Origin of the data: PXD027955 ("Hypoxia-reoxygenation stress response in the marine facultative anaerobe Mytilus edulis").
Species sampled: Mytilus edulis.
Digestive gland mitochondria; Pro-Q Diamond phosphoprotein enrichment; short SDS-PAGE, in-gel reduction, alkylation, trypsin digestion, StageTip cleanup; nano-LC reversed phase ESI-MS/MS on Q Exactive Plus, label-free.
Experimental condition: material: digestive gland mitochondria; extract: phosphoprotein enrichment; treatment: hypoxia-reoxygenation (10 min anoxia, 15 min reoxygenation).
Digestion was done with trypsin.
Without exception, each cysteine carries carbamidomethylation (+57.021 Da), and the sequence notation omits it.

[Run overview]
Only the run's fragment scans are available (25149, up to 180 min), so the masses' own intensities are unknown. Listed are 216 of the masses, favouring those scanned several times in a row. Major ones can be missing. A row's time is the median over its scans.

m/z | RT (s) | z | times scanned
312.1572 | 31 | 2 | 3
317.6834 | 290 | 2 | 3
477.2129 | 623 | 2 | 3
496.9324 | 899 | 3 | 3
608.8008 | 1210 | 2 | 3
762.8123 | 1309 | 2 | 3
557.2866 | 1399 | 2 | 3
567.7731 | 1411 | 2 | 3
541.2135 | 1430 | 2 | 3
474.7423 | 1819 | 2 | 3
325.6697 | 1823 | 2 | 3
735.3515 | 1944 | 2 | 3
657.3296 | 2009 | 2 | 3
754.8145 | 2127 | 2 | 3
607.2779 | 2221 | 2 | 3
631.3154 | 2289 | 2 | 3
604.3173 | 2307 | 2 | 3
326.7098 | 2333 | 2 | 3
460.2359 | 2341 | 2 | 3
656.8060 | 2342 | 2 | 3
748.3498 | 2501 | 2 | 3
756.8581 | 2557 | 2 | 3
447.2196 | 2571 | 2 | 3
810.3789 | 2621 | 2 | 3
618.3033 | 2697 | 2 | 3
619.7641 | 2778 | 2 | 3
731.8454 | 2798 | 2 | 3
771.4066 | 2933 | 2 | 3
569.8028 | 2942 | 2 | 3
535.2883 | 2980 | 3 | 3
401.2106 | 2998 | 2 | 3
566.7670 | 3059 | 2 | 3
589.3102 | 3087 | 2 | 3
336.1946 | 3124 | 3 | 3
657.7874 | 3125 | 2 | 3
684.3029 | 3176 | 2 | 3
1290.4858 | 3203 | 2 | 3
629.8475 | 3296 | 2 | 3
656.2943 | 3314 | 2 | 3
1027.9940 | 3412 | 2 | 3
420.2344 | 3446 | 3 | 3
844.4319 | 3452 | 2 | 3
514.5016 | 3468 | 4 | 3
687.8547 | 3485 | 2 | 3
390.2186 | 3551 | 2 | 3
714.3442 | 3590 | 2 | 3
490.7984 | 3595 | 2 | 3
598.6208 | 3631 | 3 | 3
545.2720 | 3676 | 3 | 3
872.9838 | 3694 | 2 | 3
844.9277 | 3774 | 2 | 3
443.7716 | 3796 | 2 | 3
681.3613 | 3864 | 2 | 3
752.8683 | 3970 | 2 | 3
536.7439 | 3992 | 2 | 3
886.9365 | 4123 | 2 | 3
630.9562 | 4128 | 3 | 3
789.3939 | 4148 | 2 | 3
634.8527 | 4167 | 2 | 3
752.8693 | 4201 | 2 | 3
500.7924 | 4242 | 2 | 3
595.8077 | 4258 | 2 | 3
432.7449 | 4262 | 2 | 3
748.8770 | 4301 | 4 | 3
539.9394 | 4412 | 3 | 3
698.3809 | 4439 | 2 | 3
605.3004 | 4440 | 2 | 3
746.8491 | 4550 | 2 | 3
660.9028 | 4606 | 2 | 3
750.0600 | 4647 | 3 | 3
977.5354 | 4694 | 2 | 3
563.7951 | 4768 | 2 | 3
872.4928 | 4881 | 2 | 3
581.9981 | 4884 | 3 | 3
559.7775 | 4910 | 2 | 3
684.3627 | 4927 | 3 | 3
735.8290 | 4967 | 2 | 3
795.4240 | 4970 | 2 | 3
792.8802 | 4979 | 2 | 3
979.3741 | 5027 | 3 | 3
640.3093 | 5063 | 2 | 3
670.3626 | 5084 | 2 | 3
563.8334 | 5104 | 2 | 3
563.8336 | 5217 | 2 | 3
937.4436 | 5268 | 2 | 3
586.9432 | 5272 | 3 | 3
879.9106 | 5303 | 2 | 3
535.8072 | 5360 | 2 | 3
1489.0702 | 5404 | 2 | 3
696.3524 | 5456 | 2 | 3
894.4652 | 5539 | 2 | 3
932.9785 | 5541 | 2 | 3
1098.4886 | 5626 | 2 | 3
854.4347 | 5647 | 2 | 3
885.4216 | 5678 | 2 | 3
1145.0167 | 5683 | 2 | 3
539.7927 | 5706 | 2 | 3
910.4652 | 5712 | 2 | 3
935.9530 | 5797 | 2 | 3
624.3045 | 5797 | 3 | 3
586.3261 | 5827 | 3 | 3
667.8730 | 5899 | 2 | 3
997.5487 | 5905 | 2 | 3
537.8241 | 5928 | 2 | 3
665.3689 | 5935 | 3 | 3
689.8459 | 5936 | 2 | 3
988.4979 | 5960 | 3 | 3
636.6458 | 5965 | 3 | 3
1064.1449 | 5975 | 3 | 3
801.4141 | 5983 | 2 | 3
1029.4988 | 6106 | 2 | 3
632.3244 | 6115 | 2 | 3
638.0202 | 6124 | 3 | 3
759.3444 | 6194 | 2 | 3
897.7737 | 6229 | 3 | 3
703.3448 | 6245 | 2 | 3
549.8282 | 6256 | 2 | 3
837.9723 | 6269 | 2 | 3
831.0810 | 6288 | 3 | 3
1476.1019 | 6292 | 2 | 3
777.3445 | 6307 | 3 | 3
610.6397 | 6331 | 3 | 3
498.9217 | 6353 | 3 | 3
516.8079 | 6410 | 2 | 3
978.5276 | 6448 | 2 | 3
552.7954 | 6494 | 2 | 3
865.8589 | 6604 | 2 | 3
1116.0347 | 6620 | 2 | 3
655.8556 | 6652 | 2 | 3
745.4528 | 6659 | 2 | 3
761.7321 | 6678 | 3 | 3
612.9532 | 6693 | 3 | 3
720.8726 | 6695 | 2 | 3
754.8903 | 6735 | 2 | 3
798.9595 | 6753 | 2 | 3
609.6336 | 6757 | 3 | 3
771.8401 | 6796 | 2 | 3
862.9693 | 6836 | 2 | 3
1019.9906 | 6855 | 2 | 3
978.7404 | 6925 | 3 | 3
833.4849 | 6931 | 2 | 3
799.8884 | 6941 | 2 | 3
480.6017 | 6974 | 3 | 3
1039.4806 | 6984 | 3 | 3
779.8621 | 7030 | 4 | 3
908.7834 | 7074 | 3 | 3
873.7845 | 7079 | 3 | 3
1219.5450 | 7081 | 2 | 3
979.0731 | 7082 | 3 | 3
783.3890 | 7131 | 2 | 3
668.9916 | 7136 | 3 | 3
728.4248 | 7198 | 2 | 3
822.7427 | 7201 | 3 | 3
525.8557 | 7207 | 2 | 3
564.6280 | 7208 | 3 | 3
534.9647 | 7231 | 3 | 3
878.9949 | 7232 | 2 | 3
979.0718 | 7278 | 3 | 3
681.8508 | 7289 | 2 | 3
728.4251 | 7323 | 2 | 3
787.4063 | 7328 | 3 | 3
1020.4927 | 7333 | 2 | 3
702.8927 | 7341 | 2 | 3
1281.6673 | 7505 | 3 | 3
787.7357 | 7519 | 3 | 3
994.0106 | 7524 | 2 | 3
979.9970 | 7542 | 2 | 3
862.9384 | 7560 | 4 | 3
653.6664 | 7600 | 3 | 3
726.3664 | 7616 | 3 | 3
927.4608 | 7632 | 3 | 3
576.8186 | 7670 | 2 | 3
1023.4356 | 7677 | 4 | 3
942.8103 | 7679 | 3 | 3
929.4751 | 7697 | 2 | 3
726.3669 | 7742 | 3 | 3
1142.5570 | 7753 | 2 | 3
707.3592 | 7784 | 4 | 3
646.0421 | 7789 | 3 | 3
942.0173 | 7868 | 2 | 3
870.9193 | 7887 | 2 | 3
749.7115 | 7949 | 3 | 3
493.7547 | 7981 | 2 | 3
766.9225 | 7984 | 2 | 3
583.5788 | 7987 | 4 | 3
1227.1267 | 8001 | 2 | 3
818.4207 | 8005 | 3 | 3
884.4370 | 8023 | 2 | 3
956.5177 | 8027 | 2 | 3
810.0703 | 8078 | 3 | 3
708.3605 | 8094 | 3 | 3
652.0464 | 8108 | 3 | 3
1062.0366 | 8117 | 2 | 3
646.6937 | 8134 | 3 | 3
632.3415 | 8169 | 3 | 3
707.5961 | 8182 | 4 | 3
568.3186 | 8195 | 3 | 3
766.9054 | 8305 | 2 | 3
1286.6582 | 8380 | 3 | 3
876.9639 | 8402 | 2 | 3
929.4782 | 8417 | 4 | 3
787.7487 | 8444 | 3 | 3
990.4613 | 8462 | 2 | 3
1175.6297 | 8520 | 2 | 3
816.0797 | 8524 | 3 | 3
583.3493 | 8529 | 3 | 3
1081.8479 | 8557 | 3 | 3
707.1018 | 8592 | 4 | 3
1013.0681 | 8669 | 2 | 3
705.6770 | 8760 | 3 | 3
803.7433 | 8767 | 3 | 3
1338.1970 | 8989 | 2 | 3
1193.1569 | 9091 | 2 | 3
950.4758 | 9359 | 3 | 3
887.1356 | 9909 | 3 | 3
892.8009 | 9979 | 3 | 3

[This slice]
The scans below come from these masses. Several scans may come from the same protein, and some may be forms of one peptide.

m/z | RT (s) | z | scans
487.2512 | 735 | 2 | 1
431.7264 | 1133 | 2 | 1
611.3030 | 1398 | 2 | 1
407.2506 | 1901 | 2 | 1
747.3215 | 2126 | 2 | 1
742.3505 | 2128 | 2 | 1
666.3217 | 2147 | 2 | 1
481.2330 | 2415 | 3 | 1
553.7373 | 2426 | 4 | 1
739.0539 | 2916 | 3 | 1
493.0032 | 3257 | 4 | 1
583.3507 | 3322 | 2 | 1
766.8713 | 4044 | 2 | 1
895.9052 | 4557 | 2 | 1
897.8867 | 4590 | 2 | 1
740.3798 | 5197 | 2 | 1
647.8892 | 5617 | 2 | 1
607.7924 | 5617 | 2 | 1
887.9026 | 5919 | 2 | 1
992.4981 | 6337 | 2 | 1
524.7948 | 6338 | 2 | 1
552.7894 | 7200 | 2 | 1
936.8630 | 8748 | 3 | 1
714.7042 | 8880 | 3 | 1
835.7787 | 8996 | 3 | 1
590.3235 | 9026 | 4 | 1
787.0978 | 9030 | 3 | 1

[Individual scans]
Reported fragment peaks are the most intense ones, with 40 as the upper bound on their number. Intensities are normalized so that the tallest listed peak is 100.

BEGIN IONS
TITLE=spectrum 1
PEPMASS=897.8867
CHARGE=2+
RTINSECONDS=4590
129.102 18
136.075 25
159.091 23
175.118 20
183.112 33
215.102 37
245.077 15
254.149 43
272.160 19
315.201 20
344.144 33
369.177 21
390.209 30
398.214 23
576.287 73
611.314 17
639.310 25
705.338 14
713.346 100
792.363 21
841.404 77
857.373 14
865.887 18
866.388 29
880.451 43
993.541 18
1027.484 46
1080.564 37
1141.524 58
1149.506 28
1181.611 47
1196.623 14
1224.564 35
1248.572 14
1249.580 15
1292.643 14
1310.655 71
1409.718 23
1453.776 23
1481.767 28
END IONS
Annotation:
* 175.118 = y1
* 390.209 = y3
* 576.287 = y4
* 713.346 = y5
* 841.404 = y6
* 1027.484 = y7
* 1141.524 = y8
* 215.102 = b2
* 344.144 = b3
* 1224.564 = y9-CH4SO
* 865.887 = p-CH4SO^2
* 245.077 = DE internal
* 136.075 = immonium Y
* 159.091 = immonium W
* 866.388 = p-CH4SO^2 isotope
Suggested sequence: VDEYM(ox)NWQHWNTR
Confidence in the match: very high
Alternative assignments: n/a
Probable second peptide in the scan: VDATVETSLGEKYEVR [z=2] - y7 880.451, y9 1080.564, y10 1181.611, y11 1310.655, y12 1409.718

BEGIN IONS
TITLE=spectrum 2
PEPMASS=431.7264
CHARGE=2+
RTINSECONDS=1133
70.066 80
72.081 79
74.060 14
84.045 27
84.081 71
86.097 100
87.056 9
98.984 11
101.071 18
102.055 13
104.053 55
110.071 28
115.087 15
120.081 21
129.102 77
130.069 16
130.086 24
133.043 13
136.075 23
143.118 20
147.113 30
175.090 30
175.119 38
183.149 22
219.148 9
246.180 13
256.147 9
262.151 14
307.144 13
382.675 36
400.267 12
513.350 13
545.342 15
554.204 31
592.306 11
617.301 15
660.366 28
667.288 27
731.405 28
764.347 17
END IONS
Annotation:
* 175.119 = y1
* 545.342 = y4
* 660.366 = y5
* 731.405 = y6
* 175.090 = a2
* 84.045 = immonium E-H2O
* 84.081 = immonium K-NH3
* 86.097 = immonium L/I
* 102.055 = immonium E
* 104.053 = immonium M
Suggested sequence: MADELKR
Confidence in the match: very high
Alternative assignments: n/a

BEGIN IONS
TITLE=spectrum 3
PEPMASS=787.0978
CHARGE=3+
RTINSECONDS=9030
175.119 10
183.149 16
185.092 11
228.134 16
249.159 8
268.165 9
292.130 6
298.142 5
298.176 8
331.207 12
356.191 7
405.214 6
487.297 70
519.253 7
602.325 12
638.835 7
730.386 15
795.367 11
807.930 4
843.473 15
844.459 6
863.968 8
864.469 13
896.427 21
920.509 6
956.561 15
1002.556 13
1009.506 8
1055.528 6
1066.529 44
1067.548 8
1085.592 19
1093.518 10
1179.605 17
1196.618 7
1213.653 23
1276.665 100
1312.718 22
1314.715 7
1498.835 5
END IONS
Annotation:
* 175.119 = y1
* 487.297 = y4
* 602.325 = y5
* 730.386 = y6
* 843.473 = y7
* 956.561 = y8
* 1085.592 = y9
* 1213.653 = y10
* 1312.718 = y11
* 1498.835 = y13
* 863.968 = y15^2
* 920.509 = y16^2
* 228.134 = b3
* 356.191 = b4
* 519.253 = b5
* 1196.618 = y10-NH3
* 185.092 = PS internal
* 292.130 = QY internal
* 405.214 = QYI internal
* 864.469 = y15^2 isotope
Suggested sequence: AGVQYILDSVVQELLQDPSKR at M+1
Confidence in the match: very high
Alternative assignments: n/a

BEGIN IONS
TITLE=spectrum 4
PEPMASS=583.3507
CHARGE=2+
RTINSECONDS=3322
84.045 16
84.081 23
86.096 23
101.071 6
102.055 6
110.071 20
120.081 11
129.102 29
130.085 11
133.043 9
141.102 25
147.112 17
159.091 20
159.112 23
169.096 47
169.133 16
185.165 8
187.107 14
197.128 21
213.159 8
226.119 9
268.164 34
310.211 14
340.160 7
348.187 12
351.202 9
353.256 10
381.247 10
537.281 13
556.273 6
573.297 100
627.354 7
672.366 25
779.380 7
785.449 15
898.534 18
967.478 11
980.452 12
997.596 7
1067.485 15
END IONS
Annotation:
* 147.112 = y1
* 348.187 = y3
* 573.297 = y5
* 672.366 = y6
* 785.449 = y7
* 898.534 = y8
* 997.596 = y9
* 169.096 = b2
* 268.164 = b3
* 381.247 = b4
* 129.102 = y1-H2O
* 130.085 = y1-NH3
* 556.273 = y5-NH3
* 141.102 = a2
* 353.256 = a4
* 169.133 = PV-CO internal
* 185.165 = VI-CO internal
* 197.128 = PV internal
* 213.159 = VI internal
* 226.119 = PQ internal
* 310.211 = PVI internal
* 340.160 = PQN internal
* 84.045 = immonium Q-NH3
* 84.081 = immonium K-NH3
* 86.096 = immonium L/I
* 101.071 = immonium Q
Suggested sequence: APVIIVPQNSK
Confidence in the match: very high
Alternative assignments: n/a

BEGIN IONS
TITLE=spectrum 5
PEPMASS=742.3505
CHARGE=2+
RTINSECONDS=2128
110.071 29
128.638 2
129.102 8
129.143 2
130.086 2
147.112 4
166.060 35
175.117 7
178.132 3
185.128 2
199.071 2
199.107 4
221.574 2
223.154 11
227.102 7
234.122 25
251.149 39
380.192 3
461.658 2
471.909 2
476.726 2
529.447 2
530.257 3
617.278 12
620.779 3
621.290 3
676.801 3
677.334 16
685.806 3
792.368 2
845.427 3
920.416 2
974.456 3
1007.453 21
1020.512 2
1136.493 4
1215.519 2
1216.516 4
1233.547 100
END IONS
Annotation:
* 175.117 = y1
* 677.334 = y6
* 792.368 = y7
* 920.416 = y8
* 1007.453 = y9
* 1136.493 = y10
* 1233.547 = y11
* 617.278 = y11^2
* 685.806 = y12^2
* 251.149 = b2
* 1216.516 = y11-NH3
* 676.801 = y12-H2O^2
* 223.154 = a2
* 199.107 = PE-CO internal
* 227.102 = PE internal
* 110.071 = immonium H
Suggested sequence: IHPESQDMSANVR
Confidence in the match: very high
Alternative assignments: n/a

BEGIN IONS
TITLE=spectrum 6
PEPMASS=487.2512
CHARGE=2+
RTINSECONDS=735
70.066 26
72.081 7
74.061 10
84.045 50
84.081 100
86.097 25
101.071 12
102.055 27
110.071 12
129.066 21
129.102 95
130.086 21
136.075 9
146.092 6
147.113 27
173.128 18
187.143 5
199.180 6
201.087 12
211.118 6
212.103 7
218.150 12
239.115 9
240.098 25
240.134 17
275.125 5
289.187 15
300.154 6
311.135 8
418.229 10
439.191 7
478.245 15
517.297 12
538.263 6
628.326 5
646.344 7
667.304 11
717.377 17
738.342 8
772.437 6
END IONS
Annotation:
* 147.113 = y1
* 218.150 = y2
* 289.187 = y3
* 418.229 = y4
* 517.297 = y5
* 646.344 = y6
* 717.377 = y7
* 129.102 = y1-H2O
* 130.086 = y1-NH3
* 628.326 = y6-H2O
* 239.115 = b2-H2O
* 240.098 = b2-NH3
* 311.135 = b3-NH3
* 439.191 = b4-H2O
* 538.263 = b5-H2O
* 667.304 = b6-H2O
* 738.342 = b7-H2O
* 101.071 = a1
* 478.245 = p-H2O^2
* 300.154 = AEV internal
* 72.081 = immonium V
* 84.045 = immonium E-H2O
* 84.081 = immonium K-NH3
* 102.055 = immonium E
Suggested sequence: QQAEVEAAK
Confidence in the match: very high
Alternative assignments: n/a

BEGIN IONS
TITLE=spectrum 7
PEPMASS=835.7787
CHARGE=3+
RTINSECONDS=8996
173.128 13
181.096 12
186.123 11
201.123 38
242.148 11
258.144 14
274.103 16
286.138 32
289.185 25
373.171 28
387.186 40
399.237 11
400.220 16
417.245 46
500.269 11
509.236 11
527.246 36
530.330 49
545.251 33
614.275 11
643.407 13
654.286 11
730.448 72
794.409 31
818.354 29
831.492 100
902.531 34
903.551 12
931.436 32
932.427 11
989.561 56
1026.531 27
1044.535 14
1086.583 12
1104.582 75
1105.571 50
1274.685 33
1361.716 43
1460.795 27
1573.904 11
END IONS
Annotation:
* 289.185 = y3
* 417.245 = y4
* 530.330 = y5
* 643.407 = y6
* 730.448 = y7
* 831.492 = y8
* 902.531 = y9
* 989.561 = y10
* 1104.582 = y11
* 1274.685 = y13
* 1361.716 = y14
* 1460.795 = y15
* 1573.904 = y16
* 286.138 = b3
* 387.186 = b4
* 545.251 = b6
* 818.354 = b9
* 931.436 = b10
* 1044.535 = b11
* 201.123 = y2-NH3
* 399.237 = y4-H2O
* 400.220 = y4-NH3
* 1086.583 = y11-H2O
* 527.246 = b6-H2O
* 614.275 = b7-H2O
* 258.144 = a3
* 242.148 = IQ internal
* 274.103 = SGE internal
* 373.171 = SGLD internal
Suggested sequence: ADVTSASGELIVSGLDSATSLIQAAK at M+1
Confidence in the match: very high
Alternative assignments: n/a

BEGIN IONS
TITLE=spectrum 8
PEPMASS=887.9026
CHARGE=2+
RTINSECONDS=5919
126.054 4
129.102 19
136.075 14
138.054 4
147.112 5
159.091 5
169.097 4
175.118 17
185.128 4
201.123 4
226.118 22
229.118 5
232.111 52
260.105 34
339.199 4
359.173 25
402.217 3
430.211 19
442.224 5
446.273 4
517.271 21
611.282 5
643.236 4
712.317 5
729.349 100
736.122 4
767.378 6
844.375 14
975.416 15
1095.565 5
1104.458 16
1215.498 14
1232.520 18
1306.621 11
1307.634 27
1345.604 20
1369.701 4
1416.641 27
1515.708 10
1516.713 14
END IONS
Annotation:
* 175.118 = y1
* 517.271 = y4
* 729.349 = y6
* 844.375 = y7
* 975.416 = y8
* 1104.458 = y9
* 1232.520 = y10
* 1345.604 = y11
* 1416.641 = y12
* 1515.708 = y13
* 260.105 = b2
* 359.173 = b3
* 430.211 = b4
* 712.317 = y6-NH3
* 1215.498 = y10-NH3
* 232.111 = a2
* 402.217 = a4
* 185.128 = AL internal
* 201.123 = LD-CO internal
* 229.118 = LD internal
* 442.224 = ALQE internal
* 1516.713 = y13 isotope
Suggested sequence: CVVALQEMDPDNLDR
Confidence in the match: high
Alternative assignments: n/a

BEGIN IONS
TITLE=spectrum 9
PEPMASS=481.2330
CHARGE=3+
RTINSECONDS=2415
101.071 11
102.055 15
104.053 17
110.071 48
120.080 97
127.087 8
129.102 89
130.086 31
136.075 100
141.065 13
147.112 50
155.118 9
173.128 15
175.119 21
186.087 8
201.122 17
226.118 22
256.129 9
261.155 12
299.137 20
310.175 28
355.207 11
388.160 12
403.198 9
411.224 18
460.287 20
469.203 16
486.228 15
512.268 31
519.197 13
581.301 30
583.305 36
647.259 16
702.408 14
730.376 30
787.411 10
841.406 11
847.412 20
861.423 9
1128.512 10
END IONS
Annotation:
* 147.112 = y1
* 310.175 = y2
* 411.224 = y3
* 512.268 = y4
* 583.305 = y5
* 730.376 = y6
* 1128.512 = y10
* 186.087 = b2
* 486.228 = b5
* 129.102 = y1-H2O
* 130.086 = y1-NH3
* 841.406 = y7-H2O
* 469.203 = b5-NH3
* 102.055 = immonium E
* 120.080 = immonium F
* 136.075 = immonium Y
Suggested sequence: ANKDGPEFATTYK
Confidence in the match: high
Alternative assignments: n/a

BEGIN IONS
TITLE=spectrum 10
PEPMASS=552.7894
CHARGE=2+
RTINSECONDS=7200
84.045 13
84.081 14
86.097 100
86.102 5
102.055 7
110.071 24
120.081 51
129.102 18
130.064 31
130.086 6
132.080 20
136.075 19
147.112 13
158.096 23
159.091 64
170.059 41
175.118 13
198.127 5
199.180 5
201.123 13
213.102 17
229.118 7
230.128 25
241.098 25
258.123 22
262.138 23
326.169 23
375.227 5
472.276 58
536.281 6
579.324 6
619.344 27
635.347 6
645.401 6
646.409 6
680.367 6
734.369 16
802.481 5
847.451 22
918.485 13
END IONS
Annotation:
* 147.112 = y1
* 262.138 = y2
* 375.227 = y3
* 472.276 = y4
* 619.344 = y5
* 734.369 = y6
* 847.451 = y7
* 918.485 = y8
* 258.123 = b2
* 129.102 = y1-H2O
* 130.086 = y1-NH3
* 230.128 = a2
* 201.123 = LD-CO internal
* 229.118 = LD internal
* 326.169 = PLD internal
* 84.081 = immonium K-NH3
* 86.097 = immonium L/I
* 120.081 = immonium F
* 159.091 = immonium W
Suggested sequence: WALDFPLDK
Confidence in the match: very high
Alternative assignments: n/a

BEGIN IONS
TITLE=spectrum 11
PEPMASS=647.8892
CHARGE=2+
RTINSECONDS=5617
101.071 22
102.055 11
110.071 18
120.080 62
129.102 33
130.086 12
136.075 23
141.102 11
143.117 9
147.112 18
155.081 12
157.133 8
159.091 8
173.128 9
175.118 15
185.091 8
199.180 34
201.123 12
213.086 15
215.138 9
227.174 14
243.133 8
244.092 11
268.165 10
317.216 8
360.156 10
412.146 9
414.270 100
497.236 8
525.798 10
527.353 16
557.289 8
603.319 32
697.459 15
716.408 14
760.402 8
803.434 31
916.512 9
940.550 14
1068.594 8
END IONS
Annotation:
* 147.112 = y1
* 317.216 = y3
* 414.270 = y4
* 527.353 = y5
* 697.459 = y7
* 940.550 = y9
* 1068.594 = y10
* 227.174 = b2
* 129.102 = y1-H2O
* 130.086 = y1-NH3
* 525.798 = y10-H2O^2
* 199.180 = a2
* 268.165 = IPG internal
* 101.071 = immonium Q
Suggested sequence: LLQDQGIIPGIK
Confidence in the match: very high
Alternative assignments: n/a

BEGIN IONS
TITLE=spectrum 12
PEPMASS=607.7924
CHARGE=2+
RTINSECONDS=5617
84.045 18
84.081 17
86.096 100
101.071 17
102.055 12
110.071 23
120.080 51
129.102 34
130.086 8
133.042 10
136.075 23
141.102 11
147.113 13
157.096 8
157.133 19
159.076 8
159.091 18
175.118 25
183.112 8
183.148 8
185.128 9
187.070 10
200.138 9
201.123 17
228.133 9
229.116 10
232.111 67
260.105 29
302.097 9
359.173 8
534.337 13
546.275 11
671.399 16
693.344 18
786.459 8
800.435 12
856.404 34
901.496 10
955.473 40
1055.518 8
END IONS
Annotation:
* 175.118 = y1
* 546.275 = y4
* 693.344 = y5
* 856.404 = y6
* 955.473 = y7
* 260.105 = b2
* 359.173 = b3
* 133.042 = a1
* 232.111 = a2
* 84.045 = immonium Q-NH3
* 101.071 = immonium Q
* 120.080 = immonium F
* 136.075 = immonium Y
* 159.091 = immonium W
Suggested sequence: CVVYFWQGR
Confidence in the match: very high
Alternative assignments: n/a

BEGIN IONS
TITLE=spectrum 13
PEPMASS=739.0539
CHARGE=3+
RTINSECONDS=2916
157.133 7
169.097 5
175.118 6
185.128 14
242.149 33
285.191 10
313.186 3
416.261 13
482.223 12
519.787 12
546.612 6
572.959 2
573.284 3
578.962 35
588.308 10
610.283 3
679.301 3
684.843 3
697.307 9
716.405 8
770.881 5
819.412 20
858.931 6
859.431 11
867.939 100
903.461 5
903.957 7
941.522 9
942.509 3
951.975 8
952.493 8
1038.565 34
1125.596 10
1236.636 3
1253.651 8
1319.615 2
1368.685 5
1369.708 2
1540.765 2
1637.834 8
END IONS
Annotation:
* 175.118 = y1
* 416.261 = y4
* 588.308 = y6
* 716.405 = y7
* 941.522 = y9
* 1038.565 = y10
* 519.787 = y10^2
* 1125.596 = y11
* 1253.651 = y12
* 1368.685 = y13
* 684.843 = y13^2
* 1540.765 = y15
* 770.881 = y15^2
* 1637.834 = y16
* 819.412 = y16^2
* 867.939 = y17^2
* 903.461 = y18^2
* 951.975 = y19^2
* 185.128 = b2
* 242.149 = b3
* 313.186 = b4
* 1236.636 = y12-NH3
* 858.931 = y17-H2O^2
* 859.431 = y17-NH3^2
* 157.133 = a2
* 285.191 = a4
* 169.097 = AP internal
* 482.223 = PPTAD internal
* 610.283 = PPTADQ internal
* 903.957 = y18^2 isotope
Suggested sequence: LAGAPAPPTADQSPPQKGDAVAR
Confidence in the match: very high
Alternative assignments: n/a

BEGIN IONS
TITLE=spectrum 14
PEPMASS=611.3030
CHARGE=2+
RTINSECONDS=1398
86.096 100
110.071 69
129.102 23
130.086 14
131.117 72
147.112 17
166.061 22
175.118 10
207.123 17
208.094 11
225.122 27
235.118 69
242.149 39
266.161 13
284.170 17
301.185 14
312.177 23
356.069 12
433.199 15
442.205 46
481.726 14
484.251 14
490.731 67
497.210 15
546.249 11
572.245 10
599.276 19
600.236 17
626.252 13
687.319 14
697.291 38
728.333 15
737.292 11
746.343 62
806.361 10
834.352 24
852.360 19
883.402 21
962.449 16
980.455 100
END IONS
Annotation:
* 147.112 = y1
* 284.170 = y2
* 484.251 = y4
* 599.276 = y5
* 746.343 = y6
* 883.402 = y7
* 442.205 = y7^2
* 980.455 = y8
* 490.731 = y8^2
* 242.149 = b2
* 129.102 = y1-H2O
* 130.086 = y1-NH3
* 266.161 = y2-H2O
* 728.333 = y6-H2O
* 433.199 = y7-H2O^2
* 962.449 = y8-H2O
* 481.726 = y8-H2O^2
* 546.249 = y9-NH3^2
* 225.122 = b2-NH3
* 207.123 = PH-CO internal
* 235.118 = PH internal
* 497.210 = PHFD internal
* 626.252 = PHFDE internal
* 697.291 = PHFDEA internal
* 86.096 = immonium L/I
* 110.071 = immonium H
Suggested sequence: LQPHFDEAHK
Confidence in the match: very high
Alternative assignments: n/a

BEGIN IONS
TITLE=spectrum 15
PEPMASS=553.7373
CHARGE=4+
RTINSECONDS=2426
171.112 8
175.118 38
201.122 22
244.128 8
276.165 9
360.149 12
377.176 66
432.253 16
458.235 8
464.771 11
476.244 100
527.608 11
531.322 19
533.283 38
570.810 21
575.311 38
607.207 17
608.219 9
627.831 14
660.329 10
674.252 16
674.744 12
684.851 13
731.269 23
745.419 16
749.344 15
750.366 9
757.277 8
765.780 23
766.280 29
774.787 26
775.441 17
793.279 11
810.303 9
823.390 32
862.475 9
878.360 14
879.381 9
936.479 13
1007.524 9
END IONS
Annotation:
* 175.118 = y1
* 377.176 = y3
* 476.244 = y4
* 575.311 = y5
* 360.149 = y3-NH3
* 458.235 = y4-H2O
* 607.207 = b5-H2O
* 793.279 = b6-H2O
* 674.252 = b11-H2O^2
* 674.744 = b11-NH3^2
* 731.269 = b12-H2O^2
* 774.787 = b13-H2O^2
* 810.303 = b14-H2O^2
* 171.112 = AV internal
Suggested sequence: ENDEHWSQSHDNSAVVSDR
Confidence in the match: low
Alternative assignments: n/a

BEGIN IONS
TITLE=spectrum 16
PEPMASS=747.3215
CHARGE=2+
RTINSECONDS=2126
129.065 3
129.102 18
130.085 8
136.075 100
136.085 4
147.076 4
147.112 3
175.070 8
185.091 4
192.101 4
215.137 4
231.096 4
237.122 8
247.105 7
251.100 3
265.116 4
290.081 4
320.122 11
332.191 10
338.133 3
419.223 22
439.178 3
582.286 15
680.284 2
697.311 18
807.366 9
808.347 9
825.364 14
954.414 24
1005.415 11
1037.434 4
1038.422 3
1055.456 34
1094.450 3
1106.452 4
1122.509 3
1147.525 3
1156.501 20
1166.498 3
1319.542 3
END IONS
Annotation:
* 147.112 = y1
* 332.191 = y3
* 419.223 = y4
* 582.286 = y5
* 697.311 = y6
* 825.364 = y7
* 954.414 = y8
* 1055.456 = y9
* 1156.501 = y10
* 175.070 = b2
* 338.133 = b3
* 439.178 = b4
* 129.102 = y1-H2O
* 130.085 = y1-NH3
* 680.284 = y6-NH3
* 807.366 = y7-H2O
* 808.347 = y7-NH3
* 1038.422 = y9-NH3
* 320.122 = b3-H2O
* 147.076 = a2
* 231.096 = TE internal
* 237.122 = YT-CO internal
* 247.105 = YT-H2O internal
* 251.100 = SY internal
* 265.116 = YT internal
* 136.075 = immonium Y
Suggested sequence: SSYTTEQDYSGQK
Confidence in the match: very high
Alternative assignments: n/a

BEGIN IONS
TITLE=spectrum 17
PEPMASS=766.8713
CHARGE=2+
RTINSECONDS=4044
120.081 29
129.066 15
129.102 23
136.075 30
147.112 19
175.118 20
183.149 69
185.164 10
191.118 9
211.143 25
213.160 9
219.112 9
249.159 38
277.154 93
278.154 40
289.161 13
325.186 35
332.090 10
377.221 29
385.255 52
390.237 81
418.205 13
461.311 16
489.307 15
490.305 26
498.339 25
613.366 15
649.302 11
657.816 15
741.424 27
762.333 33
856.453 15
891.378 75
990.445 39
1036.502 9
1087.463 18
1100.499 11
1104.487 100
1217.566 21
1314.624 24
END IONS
Annotation:
* 175.118 = y1
* 289.161 = y2
* 418.205 = y3
* 762.333 = y6
* 891.378 = y7
* 990.445 = y8
* 1104.487 = y9
* 1217.566 = y10
* 1314.624 = y11
* 657.816 = y11^2
* 219.112 = b2
* 1087.463 = y9-NH3
* 649.302 = y11-NH3^2
* 191.118 = a2
* 325.186 = PIN internal
* 120.081 = immonium F
Suggested sequence: FAPINVENTEENR
Confidence in the match: very high
Alternative assignments: n/a

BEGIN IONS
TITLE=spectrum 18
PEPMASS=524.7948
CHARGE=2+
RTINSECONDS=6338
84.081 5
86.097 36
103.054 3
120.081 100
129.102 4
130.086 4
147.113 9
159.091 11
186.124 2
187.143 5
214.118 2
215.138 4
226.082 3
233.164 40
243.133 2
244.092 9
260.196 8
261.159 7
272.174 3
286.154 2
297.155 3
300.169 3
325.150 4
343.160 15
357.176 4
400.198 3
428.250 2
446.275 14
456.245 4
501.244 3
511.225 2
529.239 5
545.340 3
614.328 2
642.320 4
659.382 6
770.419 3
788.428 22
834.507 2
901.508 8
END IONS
Annotation:
* 147.113 = y1
* 260.196 = y2
* 446.275 = y3
* 545.340 = y4
* 659.382 = y5
* 788.428 = y6
* 901.508 = y7
* 261.159 = b2
* 129.102 = y1-H2O
* 130.086 = y1-NH3
* 770.419 = y6-H2O
* 233.164 = a2
* 186.124 = NV-CO internal
* 214.118 = NV internal
* 215.138 = LE-CO internal
* 226.082 = EN-H2O internal
* 243.133 = LE internal
* 244.092 = EN internal
* 272.174 = WL-CO internal
* 286.154 = VW internal
* 300.169 = WL internal
* 325.150 = ENV-H2O internal
* 343.160 = ENV internal
* 357.176 = LEN internal
* 400.198 = NVW internal
* 456.245 = LENV internal
* 529.239 = ENVW internal
* 84.081 = immonium K-NH3
* 86.097 = immonium L/I
* 120.081 = immonium F
* 159.091 = immonium W
Suggested sequence: FLENVWLK
Confidence in the match: very high
Alternative assignments: n/a

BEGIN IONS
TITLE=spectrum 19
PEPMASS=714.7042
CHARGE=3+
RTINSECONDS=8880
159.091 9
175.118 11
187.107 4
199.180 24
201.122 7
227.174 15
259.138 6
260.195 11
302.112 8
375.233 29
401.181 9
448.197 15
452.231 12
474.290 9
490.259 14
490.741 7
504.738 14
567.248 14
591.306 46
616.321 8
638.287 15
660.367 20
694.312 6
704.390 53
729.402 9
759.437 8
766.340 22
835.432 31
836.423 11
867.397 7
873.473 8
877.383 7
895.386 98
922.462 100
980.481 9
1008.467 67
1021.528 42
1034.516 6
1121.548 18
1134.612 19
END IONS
Annotation:
* 175.118 = y1
* 375.233 = y3
* 490.259 = y4
* 591.306 = y5
* 704.390 = y6
* 835.432 = y7
* 922.462 = y8
* 1021.528 = y9
* 1134.612 = y10
* 567.248 = b5
* 638.287 = b6
* 766.340 = b7
* 895.386 = b8
* 448.197 = b8^2
* 1008.467 = b9
* 504.738 = b9^2
* 1121.548 = b10
* 259.138 = y2-NH3
* 877.383 = b8-H2O
* 867.397 = a8
* 980.481 = a9
* 187.107 = VS internal
* 199.180 = IL-CO internal
* 201.122 = VT internal
* 227.174 = IL internal
Suggested sequence: SNIHDAQEILVSMITDVTR
Confidence in the match: very high
Alternative assignments: n/a

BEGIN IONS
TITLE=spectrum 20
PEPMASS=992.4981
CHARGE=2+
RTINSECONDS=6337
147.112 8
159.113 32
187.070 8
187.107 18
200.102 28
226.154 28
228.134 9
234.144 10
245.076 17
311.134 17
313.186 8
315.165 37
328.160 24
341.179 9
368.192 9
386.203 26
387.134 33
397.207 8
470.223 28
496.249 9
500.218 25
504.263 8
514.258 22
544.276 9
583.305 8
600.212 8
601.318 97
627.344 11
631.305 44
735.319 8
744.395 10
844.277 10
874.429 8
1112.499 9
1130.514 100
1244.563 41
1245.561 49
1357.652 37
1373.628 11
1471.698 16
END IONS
Annotation:
* 147.112 = y1
* 234.144 = y2
* 397.207 = y3
* 544.276 = y4
* 631.305 = y5
* 744.395 = y6
* 1130.514 = y9
* 1244.563 = y10
* 1357.652 = y11
* 187.107 = b2
* 315.165 = b3
* 386.203 = b4
* 514.258 = b5
* 627.344 = b6
* 1112.499 = y9-H2O
* 368.192 = b4-H2O
* 496.249 = b5-H2O
* 159.113 = a2
* 200.102 = QA internal
* 228.134 = VQ internal
* 313.186 = AQI internal
* 328.160 = QAQ internal
* 387.134 = PCE internal
* 500.218 = PCEI internal
* 1245.561 = y10 isotope
Suggested sequence: SVQAQILNPCEISFYSK
Confidence in the match: very high
Alternative assignments: n/a

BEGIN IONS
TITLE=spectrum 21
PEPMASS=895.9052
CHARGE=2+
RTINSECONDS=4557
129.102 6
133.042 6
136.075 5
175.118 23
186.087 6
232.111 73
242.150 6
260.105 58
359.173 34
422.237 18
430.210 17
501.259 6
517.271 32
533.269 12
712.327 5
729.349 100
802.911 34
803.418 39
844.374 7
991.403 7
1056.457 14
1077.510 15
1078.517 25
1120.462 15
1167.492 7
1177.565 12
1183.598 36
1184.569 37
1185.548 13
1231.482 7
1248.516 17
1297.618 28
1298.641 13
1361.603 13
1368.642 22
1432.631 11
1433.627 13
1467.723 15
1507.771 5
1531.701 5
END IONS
Against scan 8, the neutral mass is about 16.01 Da heavier. The peaks in common include scan 8's b2, b3, b4, y1, y4, y6 and y7. Shifted by that mass: scan 8's y8 to 991.403, y9 to 1120.462, y10 to 1248.516, y11 to 1361.603, y12 to 1432.631.
Annotation:
* 175.118 = y1
* 517.271 = y4
* 729.349 = y6
* 844.374 = y7
* 991.403 = y8
* 1120.462 = y9
* 1248.516 = y10
* 1361.603 = y11
* 1432.631 = y12
* 1531.701 = y13
* 260.105 = b2
* 359.173 = b3
* 430.210 = b4
* 712.327 = y6-NH3
* 1056.457 = y9-CH4SO
* 1231.482 = y10-NH3
* 1368.642 = y12-CH4SO
* 133.042 = a1
* 232.111 = a2
* 242.150 = LQ internal
* 1433.627 = y12 isotope
Suggested sequence: CVVALQEM(ox)DPDNLDR
Confidence in the match: very high
Alternative assignments: n/a

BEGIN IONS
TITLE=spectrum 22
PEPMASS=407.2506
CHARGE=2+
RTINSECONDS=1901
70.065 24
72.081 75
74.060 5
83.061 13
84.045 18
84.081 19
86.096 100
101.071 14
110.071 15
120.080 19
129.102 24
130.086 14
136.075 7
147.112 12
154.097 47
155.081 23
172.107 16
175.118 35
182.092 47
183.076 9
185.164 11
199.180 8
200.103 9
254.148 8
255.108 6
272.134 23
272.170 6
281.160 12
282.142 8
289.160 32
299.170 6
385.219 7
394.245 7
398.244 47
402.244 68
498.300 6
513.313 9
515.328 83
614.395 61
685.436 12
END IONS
Annotation:
* 175.118 = y1
* 289.160 = y2
* 402.244 = y3
* 515.328 = y4
* 614.395 = y5
* 685.436 = y6
* 200.103 = b2
* 299.170 = b3
* 272.134 = y2-NH3
* 385.219 = y3-NH3
* 498.300 = y4-NH3
* 182.092 = b2-H2O
* 183.076 = b2-NH3
* 281.160 = b3-H2O
* 282.142 = b3-NH3
* 394.245 = b4-H2O
* 101.071 = a1
* 172.107 = a2
* 398.244 = p-H2O^2
* 72.081 = immonium V
* 84.045 = immonium Q-NH3
* 86.096 = immonium L/I
Suggested sequence: QAVLINR
Confidence in the match: very high
Alternative assignments: n/a

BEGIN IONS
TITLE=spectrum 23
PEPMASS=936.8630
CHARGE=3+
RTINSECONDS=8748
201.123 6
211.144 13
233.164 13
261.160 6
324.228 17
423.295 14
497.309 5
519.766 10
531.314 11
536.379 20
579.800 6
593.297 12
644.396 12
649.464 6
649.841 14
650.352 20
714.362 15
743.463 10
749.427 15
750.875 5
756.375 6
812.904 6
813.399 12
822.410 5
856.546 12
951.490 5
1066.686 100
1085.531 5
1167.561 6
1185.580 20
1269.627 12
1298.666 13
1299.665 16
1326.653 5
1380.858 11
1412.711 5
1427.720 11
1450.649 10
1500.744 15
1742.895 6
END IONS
Annotation:
* 531.314 = y5
* 644.396 = y6
* 743.463 = y7
* 856.546 = y8
* 1066.686 = y10
* 1380.858 = y13
* 650.352 = b6
* 749.427 = b7
* 951.490 = b9
* 519.766 = b10^2
* 1185.580 = b11
* 593.297 = b11^2
* 1298.666 = b12
* 649.841 = b12^2
* 1427.720 = b13
* 714.362 = b13^2
* 201.123 = y2-NH3
* 1167.561 = b11-H2O
* 756.375 = b14-NH3^2
* 812.904 = b15-H2O^2
* 813.399 = b15-NH3^2
* 211.144 = PL internal
* 233.164 = FL-CO internal
* 261.160 = FL internal
* 324.228 = PLL internal
* 423.295 = VPLL internal
* 536.379 = PLLVL internal
* 649.464 = PLLVLI internal
* 1299.665 = b12 isotope
Suggested sequence: KAVVDHVSDSFLETNVPLLVLIEAAK at M+1
Confidence in the match: high
Alternative assignments: n/a

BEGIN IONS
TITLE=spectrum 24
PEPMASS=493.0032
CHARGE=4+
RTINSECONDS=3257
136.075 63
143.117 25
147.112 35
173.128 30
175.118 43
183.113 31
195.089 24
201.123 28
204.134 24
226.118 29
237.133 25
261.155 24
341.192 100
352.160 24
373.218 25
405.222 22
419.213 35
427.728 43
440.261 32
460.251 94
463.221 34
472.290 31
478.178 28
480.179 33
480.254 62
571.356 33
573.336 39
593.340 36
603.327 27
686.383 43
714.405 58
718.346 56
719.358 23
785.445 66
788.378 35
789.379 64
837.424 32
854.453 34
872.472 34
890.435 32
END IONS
Annotation:
* 147.112 = y1
* 204.134 = y2
* 341.192 = y3
* 440.261 = y4
* 603.327 = y5
* 718.346 = y6
* 789.379 = y7
* 890.435 = y8
* 480.254 = b4
* 593.340 = b5
* 854.453 = b7
* 427.728 = b7^2
* 226.118 = b2-H2O
* 837.424 = b7-NH3
* 419.213 = b7-NH3^2
* 195.089 = HG internal
* 237.133 = VH internal
* 352.160 = DVH internal
* 136.075 = immonium Y
Suggested sequence: KDVHIFNPQTADYVHGK
Confidence in the match: very high
Alternative assignments: n/a

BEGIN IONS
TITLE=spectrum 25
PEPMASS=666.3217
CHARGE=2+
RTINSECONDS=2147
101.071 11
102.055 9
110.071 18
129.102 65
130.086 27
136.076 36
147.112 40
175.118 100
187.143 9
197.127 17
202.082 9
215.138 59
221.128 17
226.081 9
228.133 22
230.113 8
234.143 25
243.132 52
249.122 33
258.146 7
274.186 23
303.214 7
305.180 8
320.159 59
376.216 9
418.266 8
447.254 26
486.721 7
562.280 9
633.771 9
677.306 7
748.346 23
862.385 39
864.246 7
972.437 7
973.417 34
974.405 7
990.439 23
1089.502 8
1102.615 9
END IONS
Annotation:
* 147.112 = y1
* 376.216 = y4
* 447.254 = y5
* 562.280 = y6
* 677.306 = y7
* 748.346 = y8
* 862.385 = y9
* 990.439 = y10
* 1089.502 = y11
* 243.132 = b2
* 129.102 = y1-H2O
* 130.086 = y1-NH3
* 972.437 = y10-H2O
* 973.417 = y10-NH3
* 486.721 = y10-H2O^2
* 102.055 = a1
* 215.138 = a2
* 228.133 = VQ internal
* 230.113 = GAT internal
* 101.071 = immonium Q
Suggested sequence: EIVQNADDAGATK
Confidence in the match: high
Alternative assignments: n/a

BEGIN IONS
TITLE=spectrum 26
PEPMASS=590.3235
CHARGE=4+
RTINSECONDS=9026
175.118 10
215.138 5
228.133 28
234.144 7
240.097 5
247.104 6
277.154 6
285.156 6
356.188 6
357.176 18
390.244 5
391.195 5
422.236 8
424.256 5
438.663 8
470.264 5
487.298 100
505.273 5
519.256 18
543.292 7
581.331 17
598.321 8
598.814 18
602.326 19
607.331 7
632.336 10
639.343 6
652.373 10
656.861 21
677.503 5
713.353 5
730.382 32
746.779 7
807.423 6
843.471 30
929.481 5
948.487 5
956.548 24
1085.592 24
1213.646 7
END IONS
Annotation:
* 175.118 = y1
* 390.244 = y3
* 487.298 = y4
* 602.326 = y5
* 730.382 = y6
* 843.471 = y7
* 422.236 = y7^2
* 956.548 = y8
* 1085.592 = y9
* 543.292 = y9^2
* 1213.646 = y10
* 607.331 = y10^2
* 656.861 = y11^2
* 807.423 = y14^2
* 228.133 = b3
* 356.188 = b4
* 519.256 = b5
* 632.336 = b6
* 470.264 = y4-NH3
* 713.353 = y6-NH3
* 357.176 = y6-NH3^2
* 598.321 = y10-H2O^2
* 598.814 = y10-NH3^2
* 929.481 = b9-H2O
* 277.154 = YI internal
* 285.156 = GVQ internal
* 391.195 = VQY internal
Suggested sequence: AGVQYILDSVVQELLQDPSKR
Confidence in the match: very high
Alternative assignments: n/a

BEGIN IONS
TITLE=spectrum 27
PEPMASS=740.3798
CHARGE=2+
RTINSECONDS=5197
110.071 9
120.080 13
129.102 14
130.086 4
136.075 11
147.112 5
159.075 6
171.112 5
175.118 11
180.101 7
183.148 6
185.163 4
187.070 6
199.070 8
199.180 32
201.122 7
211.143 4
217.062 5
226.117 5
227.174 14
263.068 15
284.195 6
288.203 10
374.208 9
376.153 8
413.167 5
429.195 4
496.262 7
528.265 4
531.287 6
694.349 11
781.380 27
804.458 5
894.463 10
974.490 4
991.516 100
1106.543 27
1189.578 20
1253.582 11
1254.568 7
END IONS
Annotation:
* 175.118 = y1
* 288.203 = y2
* 531.287 = y4
* 694.349 = y5
* 781.380 = y6
* 894.463 = y7
* 991.516 = y8
* 496.262 = y8^2
* 1106.543 = y9
* 1253.582 = y10
* 227.174 = b2
* 374.208 = b3
* 974.490 = y8-NH3
* 1189.578 = y10-CH4SO
* 199.180 = a2
* 183.148 = PL-CO internal
* 201.122 = LS internal
* 211.143 = PL internal
* 263.068 = M(ox)D internal
* 376.153 = IM(ox)D internal
* 136.075 = immonium Y
Suggested sequence: IIM(ox)DPLSYNEIR
Confidence in the match: very high
Alternative assignments: n/a

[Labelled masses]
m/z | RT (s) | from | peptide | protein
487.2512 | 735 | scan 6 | QQAEVEAAK | VPS13A_C (A0A8S3SSJ1)
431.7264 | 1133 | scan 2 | MADELKR | Chloride channel CLIC-like protein 1 (A0A8S3UUC5)
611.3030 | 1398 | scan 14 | LQPHFDEAHK | GST (A0A8S3RSB2)
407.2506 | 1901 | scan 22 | QAVLINR | CTNNA (A0A8S3RZT4)
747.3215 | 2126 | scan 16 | SSYTTEQDYSGQK | CTNNA (A0A8S3RZT4)
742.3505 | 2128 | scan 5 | IHPESQDMSANVR | VPS13A_C (A0A8S3SSJ1)
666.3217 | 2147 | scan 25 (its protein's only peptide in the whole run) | EIVQNADDAGATK | Sacsin/Nov domain-containing protein (A0A8S3VHG1) (rests on one peptide)
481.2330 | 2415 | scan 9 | ANKDGPEFATTYK | VPS13A_C (A0A8S3SSJ1)
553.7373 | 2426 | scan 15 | ENDEHWSQSHDNSAVVSDR (uncertain) | a variant or close relative of GIT2 (A0A8S3TUU6), if the peptide is right
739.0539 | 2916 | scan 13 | LAGAPAPPTADQSPPQKGDAVAR | Protein flightless-1 homolog,Protein flightless-1 (A0A8S3ULR6)
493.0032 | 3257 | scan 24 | KDVHIFNPQTADYVHGK | VPS13A_C (A0A8S3SSJ1)
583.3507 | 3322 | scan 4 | APVIIVPQNSK | VPS13A_C (A0A8S3SSJ1)
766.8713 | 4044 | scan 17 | FAPINVENTEENR | Fructose-bisphosphate aldolase (A0A8S3T4S1)
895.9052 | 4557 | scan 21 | CVVALQEM(ox)DPDNLDR | CTNNA (A0A8S3RZT4)
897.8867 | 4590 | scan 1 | VDEYM(ox)NWQHWNTR | GST (A0A8S3RSB2)
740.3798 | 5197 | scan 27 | IIM(ox)DPLSYNEIR | CTNNA (A0A8S3RZT4)
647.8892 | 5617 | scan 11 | LLQDQGIIPGIK | Fructose-bisphosphate aldolase (A0A8S3T4S1)
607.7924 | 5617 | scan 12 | CVVYFWQGR | Protein flightless-1 homolog,Protein flightless-1 (A0A8S3ULR6)
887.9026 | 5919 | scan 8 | CVVALQEMDPDNLDR | CTNNA (A0A8S3RZT4)
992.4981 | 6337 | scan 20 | SVQAQILNPCEISFYSK | VPS13A_C (A0A8S3SSJ1)
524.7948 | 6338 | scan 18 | FLENVWLK | GST (A0A8S3RSB2)
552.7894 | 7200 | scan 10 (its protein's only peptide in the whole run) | WALDFPLDK | Uncharacterized protein (A0A8S3RLN8) (rests on one peptide)
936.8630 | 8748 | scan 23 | KAVVDHVSDSFLETNVPLLVLIEAAK at M+1 | CTNNA (A0A8S3RZT4)
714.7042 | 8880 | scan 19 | SNIHDAQEILVSMITDVTR | Chloride channel CLIC-like protein 1 (A0A8S3UUC5)
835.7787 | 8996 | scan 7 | ADVTSASGELIVSGLDSATSLIQAAK at M+1 | CTNNA (A0A8S3RZT4)
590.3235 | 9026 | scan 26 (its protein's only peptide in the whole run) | AGVQYILDSVVQELLQDPSKR | MAN2B1 (A0A8S3SWH9) (rests on one peptide)
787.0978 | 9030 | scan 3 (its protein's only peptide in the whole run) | AGVQYILDSVVQELLQDPSKR at M+1 | MAN2B1 (A0A8S3SWH9) (rests on one peptide)

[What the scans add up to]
- Scans 1, 14 and 18: 3 peptides of GST (MEDL_23377, A0A8S3RSB2). These scans cover residues 67-79, 118-125 and 175-184 of its 203 residues.
- Scans 2 and 19: 2 peptides of Chloride channel CLIC-like protein 1 (MEDL_60750, A0A8S3UUC5). These scans cover residues 130-148 and 378-384 of its 456 residues.
- Scans 4, 5, 6, 9, 20 and 24: 6 peptides of VPS13A_C (MEDL_35130, A0A8S3SSJ1). These scans cover residues 3-11, 372-384, 579-589, 965-977, 991-1007 and 2514-2530 of its 2539 residues.
- Scans 7, 8, 16, 21, 22, 23 and 27: 6 peptides of CTNNA (MEDL_25726, A0A8S3RZT4). These scans cover residues 200-211, 295-320, 437-451, 538-544, 568-580 and 711-736 of its 817 residues.
- Scans 11 and 17: 2 peptides of Fructose-bisphosphate aldolase (MEDL_41564, A0A8S3T4S1). These scans cover residues 88-100 and 141-152 of its 407 residues.
- Scans 12 and 13: 2 peptides of Protein flightless-1 homolog,Protein flightless-1 (MEDL_56595, A0A8S3ULR6). These scans cover residues 1074-1096 and 1614-1622 of its 1738 residues.